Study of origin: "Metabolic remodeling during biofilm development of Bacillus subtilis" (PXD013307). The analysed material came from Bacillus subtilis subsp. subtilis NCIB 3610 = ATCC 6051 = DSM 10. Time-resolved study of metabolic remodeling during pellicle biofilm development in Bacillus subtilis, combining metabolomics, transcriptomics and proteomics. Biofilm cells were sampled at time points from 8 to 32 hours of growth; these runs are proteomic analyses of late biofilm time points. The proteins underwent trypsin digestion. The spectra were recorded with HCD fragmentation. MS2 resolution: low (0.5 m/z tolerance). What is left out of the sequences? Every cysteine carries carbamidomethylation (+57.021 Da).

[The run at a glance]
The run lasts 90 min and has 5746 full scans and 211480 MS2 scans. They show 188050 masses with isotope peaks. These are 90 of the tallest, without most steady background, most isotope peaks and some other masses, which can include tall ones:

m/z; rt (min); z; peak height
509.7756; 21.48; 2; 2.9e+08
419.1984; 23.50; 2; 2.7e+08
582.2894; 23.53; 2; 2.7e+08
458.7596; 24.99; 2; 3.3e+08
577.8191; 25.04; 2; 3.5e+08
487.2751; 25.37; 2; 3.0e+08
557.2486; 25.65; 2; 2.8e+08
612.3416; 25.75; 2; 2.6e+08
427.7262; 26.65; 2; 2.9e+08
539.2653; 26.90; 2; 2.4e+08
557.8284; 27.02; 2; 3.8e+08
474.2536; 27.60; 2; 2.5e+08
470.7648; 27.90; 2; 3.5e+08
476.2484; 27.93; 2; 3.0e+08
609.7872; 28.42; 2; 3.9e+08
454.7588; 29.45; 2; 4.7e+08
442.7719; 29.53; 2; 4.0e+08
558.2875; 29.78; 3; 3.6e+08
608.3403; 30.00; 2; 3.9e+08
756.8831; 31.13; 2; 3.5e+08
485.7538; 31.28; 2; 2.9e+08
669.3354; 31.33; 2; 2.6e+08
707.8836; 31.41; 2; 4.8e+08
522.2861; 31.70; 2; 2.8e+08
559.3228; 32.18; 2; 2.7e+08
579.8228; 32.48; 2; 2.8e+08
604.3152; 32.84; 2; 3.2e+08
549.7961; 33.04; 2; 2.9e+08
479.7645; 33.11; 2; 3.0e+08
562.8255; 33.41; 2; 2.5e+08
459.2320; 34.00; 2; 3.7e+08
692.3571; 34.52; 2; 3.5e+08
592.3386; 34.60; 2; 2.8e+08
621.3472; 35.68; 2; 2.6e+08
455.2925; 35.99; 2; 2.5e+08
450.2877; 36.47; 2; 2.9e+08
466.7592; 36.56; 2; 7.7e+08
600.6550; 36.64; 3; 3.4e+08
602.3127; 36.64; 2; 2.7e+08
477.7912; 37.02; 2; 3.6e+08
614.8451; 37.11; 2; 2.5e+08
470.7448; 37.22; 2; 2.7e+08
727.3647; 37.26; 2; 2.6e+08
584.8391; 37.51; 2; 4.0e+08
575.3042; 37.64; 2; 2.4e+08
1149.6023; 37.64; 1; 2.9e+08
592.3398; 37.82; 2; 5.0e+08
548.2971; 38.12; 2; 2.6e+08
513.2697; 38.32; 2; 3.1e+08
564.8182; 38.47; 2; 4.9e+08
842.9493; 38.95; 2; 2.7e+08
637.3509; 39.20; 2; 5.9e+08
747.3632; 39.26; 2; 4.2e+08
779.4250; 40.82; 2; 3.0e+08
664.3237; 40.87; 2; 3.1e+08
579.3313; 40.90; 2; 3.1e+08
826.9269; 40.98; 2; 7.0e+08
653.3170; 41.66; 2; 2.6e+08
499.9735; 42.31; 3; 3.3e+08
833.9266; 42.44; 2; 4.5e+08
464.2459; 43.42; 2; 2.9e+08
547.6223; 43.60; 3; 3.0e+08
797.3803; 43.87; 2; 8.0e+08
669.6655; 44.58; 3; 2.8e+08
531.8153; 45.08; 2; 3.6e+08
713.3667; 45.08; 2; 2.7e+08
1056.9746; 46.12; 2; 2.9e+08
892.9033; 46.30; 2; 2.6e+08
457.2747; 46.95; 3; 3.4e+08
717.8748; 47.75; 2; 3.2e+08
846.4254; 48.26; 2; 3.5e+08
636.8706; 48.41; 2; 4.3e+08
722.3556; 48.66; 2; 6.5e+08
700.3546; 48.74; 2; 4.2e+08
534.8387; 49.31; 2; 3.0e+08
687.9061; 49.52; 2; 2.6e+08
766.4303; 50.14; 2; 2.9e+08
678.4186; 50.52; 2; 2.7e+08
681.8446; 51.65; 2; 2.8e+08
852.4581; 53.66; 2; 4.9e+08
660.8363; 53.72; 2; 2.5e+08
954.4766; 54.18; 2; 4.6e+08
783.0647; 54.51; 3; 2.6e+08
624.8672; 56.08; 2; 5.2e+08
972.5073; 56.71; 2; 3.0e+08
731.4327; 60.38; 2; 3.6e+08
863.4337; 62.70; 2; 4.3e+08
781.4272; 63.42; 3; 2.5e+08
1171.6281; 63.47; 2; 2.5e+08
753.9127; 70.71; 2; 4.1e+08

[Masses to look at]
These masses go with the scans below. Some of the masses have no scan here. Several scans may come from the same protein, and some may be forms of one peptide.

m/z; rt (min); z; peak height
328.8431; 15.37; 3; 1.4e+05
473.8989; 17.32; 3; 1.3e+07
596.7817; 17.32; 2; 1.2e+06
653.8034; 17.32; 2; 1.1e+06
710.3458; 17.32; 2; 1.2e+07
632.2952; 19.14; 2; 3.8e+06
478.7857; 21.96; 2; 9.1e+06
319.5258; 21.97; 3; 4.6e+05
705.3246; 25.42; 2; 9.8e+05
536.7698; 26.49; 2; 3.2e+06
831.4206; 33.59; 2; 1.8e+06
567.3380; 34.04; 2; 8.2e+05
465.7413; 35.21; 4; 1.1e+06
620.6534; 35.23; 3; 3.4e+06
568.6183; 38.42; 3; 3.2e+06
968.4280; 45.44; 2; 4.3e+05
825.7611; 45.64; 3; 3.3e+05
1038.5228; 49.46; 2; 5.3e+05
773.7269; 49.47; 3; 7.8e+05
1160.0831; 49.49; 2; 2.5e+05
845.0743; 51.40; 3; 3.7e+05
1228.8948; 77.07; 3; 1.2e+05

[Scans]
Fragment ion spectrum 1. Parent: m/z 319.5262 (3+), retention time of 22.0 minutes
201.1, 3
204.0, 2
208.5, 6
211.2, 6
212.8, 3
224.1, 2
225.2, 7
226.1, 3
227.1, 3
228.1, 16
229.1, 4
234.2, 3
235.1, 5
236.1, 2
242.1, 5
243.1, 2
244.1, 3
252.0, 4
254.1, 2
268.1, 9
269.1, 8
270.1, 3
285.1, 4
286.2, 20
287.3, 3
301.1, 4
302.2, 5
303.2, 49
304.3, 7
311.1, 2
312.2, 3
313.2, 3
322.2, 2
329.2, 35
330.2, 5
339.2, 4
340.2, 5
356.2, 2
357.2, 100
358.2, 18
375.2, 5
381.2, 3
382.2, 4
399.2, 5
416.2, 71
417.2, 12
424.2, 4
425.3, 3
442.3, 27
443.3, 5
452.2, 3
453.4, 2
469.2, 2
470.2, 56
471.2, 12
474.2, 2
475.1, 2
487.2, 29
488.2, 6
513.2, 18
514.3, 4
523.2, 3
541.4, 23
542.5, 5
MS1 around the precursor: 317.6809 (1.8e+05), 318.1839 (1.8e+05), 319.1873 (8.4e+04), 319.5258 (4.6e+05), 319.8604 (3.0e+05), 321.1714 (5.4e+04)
Call: RAELALQR [99%]
Matched peaks:
228.1	b2
286.2	y2-NH3
303.2	y2
329.2	a3
357.2	b3
358.2	b3+i
416.2	y3
417.2	y3+i
470.2	b4
471.2	b4+i
487.2	y4
488.2	y4+i
541.4	b5
542.5	b5+i

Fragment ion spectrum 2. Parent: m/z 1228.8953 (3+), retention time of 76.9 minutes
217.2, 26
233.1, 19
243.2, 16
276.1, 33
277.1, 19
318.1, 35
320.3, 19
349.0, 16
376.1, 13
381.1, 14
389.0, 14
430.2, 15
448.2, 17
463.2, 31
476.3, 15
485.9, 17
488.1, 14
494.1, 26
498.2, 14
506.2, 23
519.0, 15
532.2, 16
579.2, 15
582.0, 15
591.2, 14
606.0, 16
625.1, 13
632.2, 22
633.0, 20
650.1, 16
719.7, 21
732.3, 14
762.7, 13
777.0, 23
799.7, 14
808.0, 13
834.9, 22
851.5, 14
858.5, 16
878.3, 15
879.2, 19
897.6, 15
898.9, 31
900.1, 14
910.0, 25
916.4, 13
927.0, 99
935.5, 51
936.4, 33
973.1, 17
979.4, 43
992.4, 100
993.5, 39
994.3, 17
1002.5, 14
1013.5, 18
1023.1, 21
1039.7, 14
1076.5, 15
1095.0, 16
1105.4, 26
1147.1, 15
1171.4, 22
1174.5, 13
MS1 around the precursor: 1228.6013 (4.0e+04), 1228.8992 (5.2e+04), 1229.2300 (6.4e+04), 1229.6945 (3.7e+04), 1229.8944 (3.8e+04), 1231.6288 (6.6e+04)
Call: unknown

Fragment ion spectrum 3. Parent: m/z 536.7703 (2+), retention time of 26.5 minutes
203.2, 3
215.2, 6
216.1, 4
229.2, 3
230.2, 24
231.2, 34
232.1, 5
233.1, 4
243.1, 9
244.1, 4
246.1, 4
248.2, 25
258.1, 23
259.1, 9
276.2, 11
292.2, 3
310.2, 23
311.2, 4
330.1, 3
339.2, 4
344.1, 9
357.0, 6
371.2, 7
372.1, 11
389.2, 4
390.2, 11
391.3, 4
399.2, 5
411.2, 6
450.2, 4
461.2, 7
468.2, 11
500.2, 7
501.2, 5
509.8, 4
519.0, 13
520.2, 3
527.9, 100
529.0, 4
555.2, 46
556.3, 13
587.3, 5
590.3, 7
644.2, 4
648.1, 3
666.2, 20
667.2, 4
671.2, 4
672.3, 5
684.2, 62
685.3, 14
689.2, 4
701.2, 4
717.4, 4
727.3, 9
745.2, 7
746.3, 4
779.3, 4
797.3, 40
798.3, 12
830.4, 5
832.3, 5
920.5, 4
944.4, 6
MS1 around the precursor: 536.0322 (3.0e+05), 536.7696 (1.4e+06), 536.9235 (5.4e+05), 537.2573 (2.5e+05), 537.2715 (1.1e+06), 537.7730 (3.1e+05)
Call: QFIESGTYK [99%]
Matched peaks:
248.2	a2
258.1	b2-H2O
276.2	b2
310.2	y2
371.2	b3-H2O
372.1	b3-NH3
389.2	b3
390.2	y7-H2O²⁺
399.2	y7²⁺
411.2	y3
450.2	y4-H2O
468.2	y4
500.2	b4-H2O
527.9	parent-H2O²⁺
555.2	y5
556.3	y5+i
587.3	b5-H2O
644.2	b6-H2O
666.2	y6-H2O
684.2	y6
685.3	y6+i
779.3	y7-H2O
797.3	y7
798.3	y7+i
944.4	y8

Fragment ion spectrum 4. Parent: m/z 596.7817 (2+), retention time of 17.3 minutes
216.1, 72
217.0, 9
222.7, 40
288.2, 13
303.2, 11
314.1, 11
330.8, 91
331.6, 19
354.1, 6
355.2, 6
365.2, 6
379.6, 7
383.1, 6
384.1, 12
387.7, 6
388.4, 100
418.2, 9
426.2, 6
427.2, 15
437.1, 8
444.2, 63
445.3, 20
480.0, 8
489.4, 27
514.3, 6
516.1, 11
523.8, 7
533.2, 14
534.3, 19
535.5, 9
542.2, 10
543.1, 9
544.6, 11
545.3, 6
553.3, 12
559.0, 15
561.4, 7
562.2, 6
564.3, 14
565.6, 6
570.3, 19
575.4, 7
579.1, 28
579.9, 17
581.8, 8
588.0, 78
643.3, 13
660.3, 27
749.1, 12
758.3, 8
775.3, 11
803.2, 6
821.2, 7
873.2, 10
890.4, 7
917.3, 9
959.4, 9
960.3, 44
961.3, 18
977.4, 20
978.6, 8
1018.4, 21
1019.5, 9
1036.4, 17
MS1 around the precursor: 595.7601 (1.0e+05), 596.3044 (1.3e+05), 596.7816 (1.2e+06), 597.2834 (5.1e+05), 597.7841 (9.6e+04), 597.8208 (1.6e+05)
Call: SQSDDTDIRR [99%]
Matched peaks:
216.1	b2
303.2	b3
314.1	y2-NH3
330.8	y5²⁺
388.4	y6²⁺
418.2	b4
426.2	y3-H2O
427.2	y3-NH3
444.2	y3
445.3	y3+i
489.4	y8²⁺
516.1	b5-NH3
533.2	b5
542.2	y4-NH3
553.3	y9²⁺
588.0	parent-H2O²⁺
643.3	y5-NH3
660.3	y5
749.1	b7
758.3	y6-NH3
775.3	y6
890.4	y7
959.4	y8-H2O
960.3	y8-NH3
961.3	y8-NH3+i
977.4	y8
1018.4	b9
1019.5	b9+i

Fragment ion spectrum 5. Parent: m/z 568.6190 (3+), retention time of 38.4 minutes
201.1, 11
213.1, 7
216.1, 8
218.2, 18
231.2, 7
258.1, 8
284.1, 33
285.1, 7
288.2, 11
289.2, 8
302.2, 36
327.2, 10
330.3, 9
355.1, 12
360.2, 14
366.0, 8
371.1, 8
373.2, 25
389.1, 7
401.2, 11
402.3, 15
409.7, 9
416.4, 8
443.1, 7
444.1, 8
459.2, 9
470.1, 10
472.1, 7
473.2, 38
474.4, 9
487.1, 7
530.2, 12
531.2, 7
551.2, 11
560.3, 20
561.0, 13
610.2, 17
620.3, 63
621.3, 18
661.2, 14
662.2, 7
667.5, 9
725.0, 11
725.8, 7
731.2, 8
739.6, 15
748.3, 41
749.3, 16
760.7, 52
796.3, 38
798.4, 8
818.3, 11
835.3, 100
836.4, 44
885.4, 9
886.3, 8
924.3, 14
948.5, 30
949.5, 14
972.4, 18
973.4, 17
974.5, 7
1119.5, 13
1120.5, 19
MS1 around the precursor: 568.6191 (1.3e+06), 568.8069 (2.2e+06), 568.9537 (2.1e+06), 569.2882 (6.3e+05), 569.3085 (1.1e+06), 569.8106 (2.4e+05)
Call: IAADDVFSSHMAVAAAK [99%]
Matched peaks:
201.1	y2-NH3
218.2	y2
360.2	y4
371.1	b4
443.1	y9²⁺
459.2	y5
487.1	y10²⁺
530.2	y6
560.3	y11²⁺
610.2	y12²⁺
661.2	y7
662.2	y7+i
667.5	y13²⁺
725.0	y14²⁺
760.7	y15²⁺
796.3	y16²⁺
798.4	y8
885.4	y9
972.4	y10
1119.5	y11

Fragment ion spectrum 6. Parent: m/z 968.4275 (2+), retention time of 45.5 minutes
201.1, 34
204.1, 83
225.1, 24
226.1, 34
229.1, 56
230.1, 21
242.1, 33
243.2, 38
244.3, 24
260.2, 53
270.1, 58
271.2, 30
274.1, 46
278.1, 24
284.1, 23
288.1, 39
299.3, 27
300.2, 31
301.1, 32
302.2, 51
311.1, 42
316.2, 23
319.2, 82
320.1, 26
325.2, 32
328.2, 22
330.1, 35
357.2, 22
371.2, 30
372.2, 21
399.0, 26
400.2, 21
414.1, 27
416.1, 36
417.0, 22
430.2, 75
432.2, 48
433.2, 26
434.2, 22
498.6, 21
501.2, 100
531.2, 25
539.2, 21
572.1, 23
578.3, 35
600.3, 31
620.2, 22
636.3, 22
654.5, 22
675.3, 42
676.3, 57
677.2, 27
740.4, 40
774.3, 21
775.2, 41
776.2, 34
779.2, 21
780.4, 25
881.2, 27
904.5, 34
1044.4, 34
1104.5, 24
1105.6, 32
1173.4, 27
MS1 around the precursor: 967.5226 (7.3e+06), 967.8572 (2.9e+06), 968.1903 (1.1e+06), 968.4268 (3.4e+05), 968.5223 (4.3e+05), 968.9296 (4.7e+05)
Call: DWQAVYEYTSDSNVMK [99%]
Matched peaks:
260.2	y2-H2O
274.1	a2
278.1	y2
284.1	b2-H2O
302.2	b2
430.2	b3
501.2	b4
578.3	y5
600.3	b5
780.4	y7
1044.4	y9
1173.4	y10

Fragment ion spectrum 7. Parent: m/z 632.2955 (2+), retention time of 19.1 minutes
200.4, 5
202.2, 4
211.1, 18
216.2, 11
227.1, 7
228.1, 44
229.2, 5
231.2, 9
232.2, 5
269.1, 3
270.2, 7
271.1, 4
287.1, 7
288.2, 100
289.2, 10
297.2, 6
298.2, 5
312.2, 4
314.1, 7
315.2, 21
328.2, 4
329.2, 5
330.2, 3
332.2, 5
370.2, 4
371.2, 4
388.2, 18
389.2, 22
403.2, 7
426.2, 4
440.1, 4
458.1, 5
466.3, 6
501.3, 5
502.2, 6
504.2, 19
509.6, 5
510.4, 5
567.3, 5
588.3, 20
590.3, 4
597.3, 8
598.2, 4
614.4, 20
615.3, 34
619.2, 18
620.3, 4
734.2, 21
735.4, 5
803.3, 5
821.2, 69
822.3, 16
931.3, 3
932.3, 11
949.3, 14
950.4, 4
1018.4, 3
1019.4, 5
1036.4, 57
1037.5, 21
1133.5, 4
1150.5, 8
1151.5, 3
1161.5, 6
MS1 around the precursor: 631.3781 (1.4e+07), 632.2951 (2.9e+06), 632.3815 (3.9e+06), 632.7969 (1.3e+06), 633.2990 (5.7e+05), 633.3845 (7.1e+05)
Call: LNSQSDDTDIR [99%]
Matched peaks:
211.1	b2-NH3
228.1	b2
270.2	y2-H2O
287.1	a3
288.2	y2
297.2	b3-H2O
315.2	b3
403.2	y3
426.2	b4-NH3
502.2	a5
504.2	y4
619.2	y5
620.3	y5+i
734.2	y6
803.3	y7-H2O
821.2	y7
822.3	y7+i
932.3	y8-NH3
949.3	y8
950.4	y8+i
1018.4	y9-H2O
1019.4	y9-NH3
1036.4	y9
1037.5	y9+i
1133.5	y10-NH3
1150.5	y10
1151.5	y10+i

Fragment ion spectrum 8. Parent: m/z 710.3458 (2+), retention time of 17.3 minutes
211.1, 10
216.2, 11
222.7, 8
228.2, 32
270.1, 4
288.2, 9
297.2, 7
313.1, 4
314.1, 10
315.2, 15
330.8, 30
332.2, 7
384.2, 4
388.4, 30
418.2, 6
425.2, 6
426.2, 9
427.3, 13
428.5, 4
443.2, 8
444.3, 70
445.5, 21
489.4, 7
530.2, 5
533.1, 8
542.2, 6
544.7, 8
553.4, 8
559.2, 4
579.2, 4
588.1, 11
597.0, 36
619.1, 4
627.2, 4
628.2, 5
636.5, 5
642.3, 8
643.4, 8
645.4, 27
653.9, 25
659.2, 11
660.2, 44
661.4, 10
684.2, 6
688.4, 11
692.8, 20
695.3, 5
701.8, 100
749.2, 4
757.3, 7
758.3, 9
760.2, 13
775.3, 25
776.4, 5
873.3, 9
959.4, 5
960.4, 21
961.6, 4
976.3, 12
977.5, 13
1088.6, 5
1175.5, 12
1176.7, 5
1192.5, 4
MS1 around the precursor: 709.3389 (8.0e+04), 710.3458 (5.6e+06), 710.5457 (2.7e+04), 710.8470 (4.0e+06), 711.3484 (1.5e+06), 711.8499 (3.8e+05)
Against scan 7, this peptide measures about 156.10 Da heavier. The peaks in common include scan 7's b2 and b3. Moved by the same mass: scan 7's y2 to 444.3 (y3 here), y3 to 559.2 (y4 here), y4 to 660.2 (y5 here), y5 to 775.3 (y6 here), y7 to 977.5 (y8 here).
Call: LNSQSDDTDIRR [99%]
Matched peaks:
211.1	b2-NH3
228.2	b2
297.2	b3-H2O
313.1	y2-H2O
314.1	y2-NH3
315.2	b3
388.4	y6²⁺
425.2	b4-H2O
426.2	b4-NH3 or y3-H2O
427.3	y3-NH3
443.2	b4
444.3	y3
489.4	y8²⁺
530.2	b5
542.2	y4-NH3
553.4	y9²⁺
559.2	y4
597.0	y10²⁺
627.2	b6-H2O
628.2	b6-NH3
642.3	y5-H2O
643.4	y5-NH3
645.4	b6
653.9	y11²⁺
660.2	y5
661.4	y5+i
757.3	y6-H2O
758.3	y6-NH3
760.2	b7
775.3	y6
776.4	y6+i
873.3	y7-NH3
960.4	y8-NH3
961.6	y8-NH3+i
976.3	b9
977.5	y8
1175.5	y10-NH3
1192.5	y10

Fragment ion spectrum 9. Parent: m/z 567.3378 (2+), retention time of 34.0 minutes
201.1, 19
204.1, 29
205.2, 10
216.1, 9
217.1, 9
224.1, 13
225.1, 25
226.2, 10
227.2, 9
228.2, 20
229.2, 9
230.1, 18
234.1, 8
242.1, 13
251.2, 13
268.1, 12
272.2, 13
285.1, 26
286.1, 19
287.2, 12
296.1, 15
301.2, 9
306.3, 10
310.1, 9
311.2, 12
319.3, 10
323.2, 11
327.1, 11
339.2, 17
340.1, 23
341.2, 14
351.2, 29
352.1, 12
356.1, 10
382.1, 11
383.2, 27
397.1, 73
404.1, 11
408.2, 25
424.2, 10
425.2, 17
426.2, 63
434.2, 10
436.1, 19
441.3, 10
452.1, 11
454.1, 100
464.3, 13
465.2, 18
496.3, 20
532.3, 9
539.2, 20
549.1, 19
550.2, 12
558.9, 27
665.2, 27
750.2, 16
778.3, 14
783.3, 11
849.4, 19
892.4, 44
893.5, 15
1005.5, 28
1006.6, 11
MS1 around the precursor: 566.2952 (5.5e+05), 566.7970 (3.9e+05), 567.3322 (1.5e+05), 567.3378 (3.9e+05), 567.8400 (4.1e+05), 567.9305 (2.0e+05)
Call: KLNLVTNFGK [99%]
Matched peaks:
204.1	y2
224.1	b2-H2O
225.1	b2-NH3
242.1	b2
339.2	b3-NH3
351.2	y3
356.1	b3
441.3	a4
465.2	y4
665.2	y6
778.3	y7
892.4	y8
893.5	y8+i
1005.5	y9
1006.6	y9+i

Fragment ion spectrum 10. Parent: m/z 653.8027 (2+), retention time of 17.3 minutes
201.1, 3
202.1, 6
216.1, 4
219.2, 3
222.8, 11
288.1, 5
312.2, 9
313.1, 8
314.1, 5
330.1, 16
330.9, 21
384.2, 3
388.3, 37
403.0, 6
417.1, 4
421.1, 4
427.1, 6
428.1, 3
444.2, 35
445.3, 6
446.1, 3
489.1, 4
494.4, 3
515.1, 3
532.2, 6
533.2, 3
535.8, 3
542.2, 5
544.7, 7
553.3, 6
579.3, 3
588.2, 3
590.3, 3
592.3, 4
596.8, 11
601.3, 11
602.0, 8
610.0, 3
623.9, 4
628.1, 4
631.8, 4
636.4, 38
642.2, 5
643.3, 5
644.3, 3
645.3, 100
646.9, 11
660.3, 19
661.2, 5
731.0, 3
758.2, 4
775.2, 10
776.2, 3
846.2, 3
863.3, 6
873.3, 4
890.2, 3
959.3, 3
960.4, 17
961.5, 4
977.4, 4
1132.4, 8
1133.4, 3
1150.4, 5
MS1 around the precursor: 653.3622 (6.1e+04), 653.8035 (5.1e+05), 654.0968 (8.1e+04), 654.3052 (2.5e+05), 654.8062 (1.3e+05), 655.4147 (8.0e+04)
Compared with scan 8, the neutral mass is about 113.09 Da lighter. The two peak together, so the shorter may have broken off the longer in the ion source. The peaks in common include scan 8's y3, y5, y6, y6²⁺, y8 and y10²⁺. Shifted by that mass: that scan's b3 to 202.1 (b2 here), b4 to 330.1 (b3 here), b5 to 417.1 (b4 here), b6 to 532.2 (b5 here), b7 to 646.9 (b6 here).
Call: NSQSDDTDIRR [99%]
Matched peaks:
202.1	b2
312.2	b3-H2O
330.1	b3
330.9	y5²⁺ or y2
388.3	y6²⁺
417.1	b4
427.1	y3-NH3
444.2	y3
445.3	y3+i
515.1	b5-NH3
532.2	b5
542.2	y4-NH3
596.8	y10²⁺
642.2	y5-H2O
646.9	b6
660.3	y5
661.2	y5+i
775.2	y6
776.2	y6+i
846.2	b8-NH3
863.3	b8
873.3	y7-NH3
960.4	y8-NH3
961.5	y8-NH3+i
977.4	y8
1132.4	b10
1133.4	b10+i

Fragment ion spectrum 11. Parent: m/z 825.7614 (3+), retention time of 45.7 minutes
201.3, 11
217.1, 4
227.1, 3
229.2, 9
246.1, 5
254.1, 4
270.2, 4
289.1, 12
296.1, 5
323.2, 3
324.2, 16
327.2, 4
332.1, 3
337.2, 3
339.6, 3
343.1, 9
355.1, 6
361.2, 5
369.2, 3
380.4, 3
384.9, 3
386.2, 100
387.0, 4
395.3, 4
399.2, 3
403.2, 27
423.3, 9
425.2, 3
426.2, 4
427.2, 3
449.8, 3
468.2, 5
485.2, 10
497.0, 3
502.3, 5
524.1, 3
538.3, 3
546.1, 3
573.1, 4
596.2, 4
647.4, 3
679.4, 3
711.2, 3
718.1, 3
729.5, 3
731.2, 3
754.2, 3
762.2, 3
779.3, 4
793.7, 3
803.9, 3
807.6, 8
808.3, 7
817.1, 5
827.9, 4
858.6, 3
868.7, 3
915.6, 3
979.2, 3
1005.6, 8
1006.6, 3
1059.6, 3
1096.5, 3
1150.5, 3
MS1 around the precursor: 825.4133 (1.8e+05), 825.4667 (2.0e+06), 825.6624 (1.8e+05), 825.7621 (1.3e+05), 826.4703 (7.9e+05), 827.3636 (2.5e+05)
Call: GILSFELGADGTGGQHLYLNEKR [90%]
Matched peaks:
324.2	b6²⁺
858.6	y16²⁺

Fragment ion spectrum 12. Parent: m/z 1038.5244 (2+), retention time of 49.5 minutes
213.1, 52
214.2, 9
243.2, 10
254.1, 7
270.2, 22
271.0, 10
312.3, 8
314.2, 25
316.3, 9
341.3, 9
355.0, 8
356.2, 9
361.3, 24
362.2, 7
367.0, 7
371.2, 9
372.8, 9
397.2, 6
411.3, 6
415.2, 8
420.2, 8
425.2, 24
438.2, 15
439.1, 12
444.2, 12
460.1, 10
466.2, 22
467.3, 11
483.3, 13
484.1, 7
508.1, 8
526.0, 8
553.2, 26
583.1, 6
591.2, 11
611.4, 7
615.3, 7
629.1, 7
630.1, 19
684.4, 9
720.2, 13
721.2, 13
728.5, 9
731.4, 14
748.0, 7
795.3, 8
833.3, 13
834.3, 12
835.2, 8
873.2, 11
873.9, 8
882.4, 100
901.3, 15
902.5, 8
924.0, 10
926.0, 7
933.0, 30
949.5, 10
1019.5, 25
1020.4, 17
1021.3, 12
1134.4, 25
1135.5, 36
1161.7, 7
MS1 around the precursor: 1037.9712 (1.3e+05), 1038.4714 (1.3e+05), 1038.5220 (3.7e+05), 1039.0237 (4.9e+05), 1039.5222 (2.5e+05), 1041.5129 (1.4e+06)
Call: IVTPDGPVYDADIEMVSVR [99%]
Matched peaks:
213.1	b2
314.2	b3
361.3	y3
362.2	y3+i
411.3	b4
460.1	y4
508.1	b5-H2O
526.0	b5
583.1	b6
591.2	y5
720.2	y6
833.3	y7
1019.5	y9
1020.4	y9+i
1134.4	y10

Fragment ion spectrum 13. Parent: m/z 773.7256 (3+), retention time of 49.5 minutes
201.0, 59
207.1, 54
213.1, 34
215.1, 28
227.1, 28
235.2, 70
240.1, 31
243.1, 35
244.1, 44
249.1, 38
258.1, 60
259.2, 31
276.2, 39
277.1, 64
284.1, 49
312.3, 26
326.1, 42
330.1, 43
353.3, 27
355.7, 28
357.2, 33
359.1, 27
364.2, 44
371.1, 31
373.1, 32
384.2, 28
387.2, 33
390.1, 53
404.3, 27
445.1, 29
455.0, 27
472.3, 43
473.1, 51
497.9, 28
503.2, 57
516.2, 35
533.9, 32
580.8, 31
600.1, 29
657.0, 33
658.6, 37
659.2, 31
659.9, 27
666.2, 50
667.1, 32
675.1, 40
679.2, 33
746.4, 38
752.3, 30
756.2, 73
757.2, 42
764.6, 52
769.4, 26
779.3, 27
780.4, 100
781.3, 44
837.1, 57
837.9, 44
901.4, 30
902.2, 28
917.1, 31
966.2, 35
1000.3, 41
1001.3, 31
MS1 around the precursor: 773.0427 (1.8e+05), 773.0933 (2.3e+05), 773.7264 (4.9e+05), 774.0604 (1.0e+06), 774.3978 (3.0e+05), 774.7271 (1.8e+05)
Call: GILSFELGADGTGGQHLYLNEK [99%]
Matched peaks:
284.1	b3
371.1	b4
390.1	y3
503.2	y4
659.2	y12²⁺
666.2	y5
752.3	y14²⁺
779.3	y6
780.4	y15²⁺
837.1	y16²⁺
901.4	y17²⁺

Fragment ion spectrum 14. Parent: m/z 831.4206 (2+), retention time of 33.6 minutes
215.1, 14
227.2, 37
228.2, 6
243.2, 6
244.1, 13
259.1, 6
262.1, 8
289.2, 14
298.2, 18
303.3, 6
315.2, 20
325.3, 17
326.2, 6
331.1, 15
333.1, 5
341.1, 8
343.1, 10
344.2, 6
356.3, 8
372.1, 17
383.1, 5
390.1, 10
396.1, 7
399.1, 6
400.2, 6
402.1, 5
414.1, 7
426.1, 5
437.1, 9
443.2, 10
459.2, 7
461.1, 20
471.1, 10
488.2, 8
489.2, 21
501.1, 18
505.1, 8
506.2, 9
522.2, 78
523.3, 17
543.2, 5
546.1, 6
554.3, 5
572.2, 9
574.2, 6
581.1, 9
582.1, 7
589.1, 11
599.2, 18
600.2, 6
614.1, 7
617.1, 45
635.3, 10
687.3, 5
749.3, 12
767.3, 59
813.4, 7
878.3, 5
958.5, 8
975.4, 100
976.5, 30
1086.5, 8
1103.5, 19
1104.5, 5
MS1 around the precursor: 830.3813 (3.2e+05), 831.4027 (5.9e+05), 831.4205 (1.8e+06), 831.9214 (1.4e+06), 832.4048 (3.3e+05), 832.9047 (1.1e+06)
Call: IIATCQPENIPSYR [99%]
Matched peaks:
227.2	b2
298.2	b3
399.1	b4
488.2	y8²⁺
505.1	y4-NH3
522.2	y4
523.3	y4+i
635.3	y5
687.3	b6
749.3	y6
767.3	b7-NH3
878.3	y7
958.5	y8-NH3
975.4	y8
976.5	y8+i
1086.5	y9-NH3
1103.5	y9
1104.5	y9+i

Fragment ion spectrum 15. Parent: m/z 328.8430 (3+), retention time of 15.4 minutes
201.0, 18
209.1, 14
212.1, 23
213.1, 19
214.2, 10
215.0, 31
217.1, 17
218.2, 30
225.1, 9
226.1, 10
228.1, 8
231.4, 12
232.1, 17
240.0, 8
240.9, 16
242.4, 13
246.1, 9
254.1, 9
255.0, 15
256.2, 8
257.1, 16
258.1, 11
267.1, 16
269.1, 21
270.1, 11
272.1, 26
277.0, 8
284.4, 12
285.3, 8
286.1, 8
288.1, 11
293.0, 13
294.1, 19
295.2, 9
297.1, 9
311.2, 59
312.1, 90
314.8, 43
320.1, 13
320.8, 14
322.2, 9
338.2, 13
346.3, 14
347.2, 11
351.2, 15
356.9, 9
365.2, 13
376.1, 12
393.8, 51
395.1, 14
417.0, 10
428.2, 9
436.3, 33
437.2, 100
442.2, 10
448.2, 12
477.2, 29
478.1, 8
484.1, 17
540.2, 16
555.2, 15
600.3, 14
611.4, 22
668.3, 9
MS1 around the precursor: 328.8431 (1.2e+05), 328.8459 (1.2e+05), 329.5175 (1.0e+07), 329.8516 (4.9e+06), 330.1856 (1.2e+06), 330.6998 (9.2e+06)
Call: RHTIMNGR [60%]
Matched peaks:
232.1	y2
294.1	b2
311.2	b5-H2O²⁺
320.1	b5²⁺
346.3	y3 or y6²⁺
395.1	b3
477.2	y4
478.1	y4+i

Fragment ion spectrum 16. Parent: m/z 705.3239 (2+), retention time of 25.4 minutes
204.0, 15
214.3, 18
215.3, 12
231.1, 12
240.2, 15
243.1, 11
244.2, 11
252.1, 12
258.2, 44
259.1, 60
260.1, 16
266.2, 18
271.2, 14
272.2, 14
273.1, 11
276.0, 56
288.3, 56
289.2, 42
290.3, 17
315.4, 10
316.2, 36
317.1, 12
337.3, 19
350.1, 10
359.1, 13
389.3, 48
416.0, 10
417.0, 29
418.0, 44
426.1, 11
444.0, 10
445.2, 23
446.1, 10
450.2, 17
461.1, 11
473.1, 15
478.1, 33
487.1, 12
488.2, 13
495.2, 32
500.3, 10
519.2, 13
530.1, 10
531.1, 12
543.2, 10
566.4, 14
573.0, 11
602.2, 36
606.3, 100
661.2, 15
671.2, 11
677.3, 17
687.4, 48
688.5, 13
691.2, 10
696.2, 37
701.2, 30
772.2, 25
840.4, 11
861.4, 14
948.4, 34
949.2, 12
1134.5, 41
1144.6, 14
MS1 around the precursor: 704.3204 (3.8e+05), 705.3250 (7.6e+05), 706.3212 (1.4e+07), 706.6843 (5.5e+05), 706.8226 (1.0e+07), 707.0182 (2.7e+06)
Call: QM[Oxidation]GESCVNVIEK [99%]
Matched peaks:
259.1	b2-NH3 or y2-NH3
276.0	y2 or b2
389.3	y3
444.0	b4-H2O
445.2	b4-NH3
488.2	y4
531.1	b5-H2O
602.2	y5
691.2	b6-H2O
696.2	parent-H2O²⁺
701.2	y6
861.4	y7
948.4	y8
949.2	y8+i
1134.5	y10

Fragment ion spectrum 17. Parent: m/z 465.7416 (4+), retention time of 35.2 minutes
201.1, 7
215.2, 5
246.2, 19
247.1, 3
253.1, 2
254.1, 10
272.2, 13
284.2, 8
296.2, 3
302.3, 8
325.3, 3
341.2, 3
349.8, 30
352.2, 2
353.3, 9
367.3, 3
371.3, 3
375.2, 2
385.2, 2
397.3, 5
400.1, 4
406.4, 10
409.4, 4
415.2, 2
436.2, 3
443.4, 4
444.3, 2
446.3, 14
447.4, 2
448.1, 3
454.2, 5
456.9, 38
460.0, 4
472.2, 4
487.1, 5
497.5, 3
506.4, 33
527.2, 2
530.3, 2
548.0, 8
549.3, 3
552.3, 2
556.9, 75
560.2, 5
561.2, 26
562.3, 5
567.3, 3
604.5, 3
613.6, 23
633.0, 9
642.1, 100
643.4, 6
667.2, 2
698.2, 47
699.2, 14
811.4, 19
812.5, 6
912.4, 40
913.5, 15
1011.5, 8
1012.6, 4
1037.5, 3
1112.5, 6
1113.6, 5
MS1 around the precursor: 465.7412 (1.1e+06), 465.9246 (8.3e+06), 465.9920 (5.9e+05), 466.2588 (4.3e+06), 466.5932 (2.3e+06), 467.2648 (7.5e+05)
Against scan 5, the neutral mass is about 156.10 Da heavier. Recurring here: that scan's y6, y9²⁺ and y11²⁺. Shifted by that mass: that scan's b4 to 527.2 (b5 here).
Call: RIAADDVFSSHMAVAAAK [95%]
Matched peaks:
201.1	y2-NH3
272.2	y3-NH3
341.2	b3
443.4	y9²⁺
527.2	b5
530.3	y6
560.2	y11²⁺
642.1	b6
643.4	y7-H2O

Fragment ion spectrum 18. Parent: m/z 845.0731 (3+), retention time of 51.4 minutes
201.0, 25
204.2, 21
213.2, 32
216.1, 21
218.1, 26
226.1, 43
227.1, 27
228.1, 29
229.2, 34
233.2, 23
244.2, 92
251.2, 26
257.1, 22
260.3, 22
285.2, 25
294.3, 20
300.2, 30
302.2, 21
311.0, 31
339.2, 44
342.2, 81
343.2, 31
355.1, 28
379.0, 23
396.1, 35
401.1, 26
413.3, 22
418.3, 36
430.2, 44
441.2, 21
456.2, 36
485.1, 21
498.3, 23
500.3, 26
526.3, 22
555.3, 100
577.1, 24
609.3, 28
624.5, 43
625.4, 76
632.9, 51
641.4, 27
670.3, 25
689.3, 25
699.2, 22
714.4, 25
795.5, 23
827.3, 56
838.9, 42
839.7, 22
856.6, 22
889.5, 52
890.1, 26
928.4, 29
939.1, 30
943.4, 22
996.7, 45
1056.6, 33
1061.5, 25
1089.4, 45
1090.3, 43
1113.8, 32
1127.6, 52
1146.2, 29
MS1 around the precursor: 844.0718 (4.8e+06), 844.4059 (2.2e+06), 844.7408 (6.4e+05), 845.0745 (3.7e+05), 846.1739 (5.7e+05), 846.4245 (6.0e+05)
Call: none found

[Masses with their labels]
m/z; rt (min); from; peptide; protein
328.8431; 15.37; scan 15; RHTIMNGR (uncertain); fabHA, if the peptide is right
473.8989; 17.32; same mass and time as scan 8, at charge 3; LNSQSDDTDIRR; atpC
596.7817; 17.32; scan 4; SQSDDTDIRR; atpC
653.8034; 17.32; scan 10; NSQSDDTDIRR; atpC
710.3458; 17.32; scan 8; LNSQSDDTDIRR; atpC
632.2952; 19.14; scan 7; LNSQSDDTDIR; atpC
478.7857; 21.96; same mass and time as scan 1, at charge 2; RAELALQR; atpC
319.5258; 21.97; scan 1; RAELALQR; atpC
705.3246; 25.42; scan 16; QM[Oxidation]GESCVNVIEK; fabHA
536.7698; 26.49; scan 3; QFIESGTYK; fabHA
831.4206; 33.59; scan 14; IIATCQPENIPSYR; ynaD
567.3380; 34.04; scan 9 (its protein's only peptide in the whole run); KLNLVTNFGK; pgsA (rests on one peptide)
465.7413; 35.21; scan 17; RIAADDVFSSHMAVAAAK; fabHA
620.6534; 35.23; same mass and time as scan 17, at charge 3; RIAADDVFSSHMAVAAAK; fabHA
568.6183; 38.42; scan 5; IAADDVFSSHMAVAAAK; fabHA
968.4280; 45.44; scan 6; DWQAVYEYTSDSNVMK; ynaD
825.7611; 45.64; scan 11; GILSFELGADGTGGQHLYLNEKR; fabHA
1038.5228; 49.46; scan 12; IVTPDGPVYDADIEMVSVR; atpC
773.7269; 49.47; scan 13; GILSFELGADGTGGQHLYLNEK; fabHA
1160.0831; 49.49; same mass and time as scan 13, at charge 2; GILSFELGADGTGGQHLYLNEK; fabHA
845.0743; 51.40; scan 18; unassigned; -
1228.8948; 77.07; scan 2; unassigned; -

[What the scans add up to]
- Scans 1, 4, 7, 8, 10 and 12: 6 peptides of ATP synthase epsilon chain (atpC, P37812). These scans cover residues 8-26 and 104-122 of its 132 residues.
- Scans 3, 5, 11, 13, 16 and 17: 6 peptides of Beta-ketoacyl-[acyl-carrier-protein] synthase III 1 (fabHA, O34746). These scans cover residues 43-60, 124-132, 174-196 and 212-223 of its 312 residues. Scan 15 may belong here too.
- Scans 6 and 14: 2 peptides of Uncharacterized N-acetyltransferase YnaD (ynaD, P94482). These scans cover residues 17-32 and 120-133 of its 170 residues.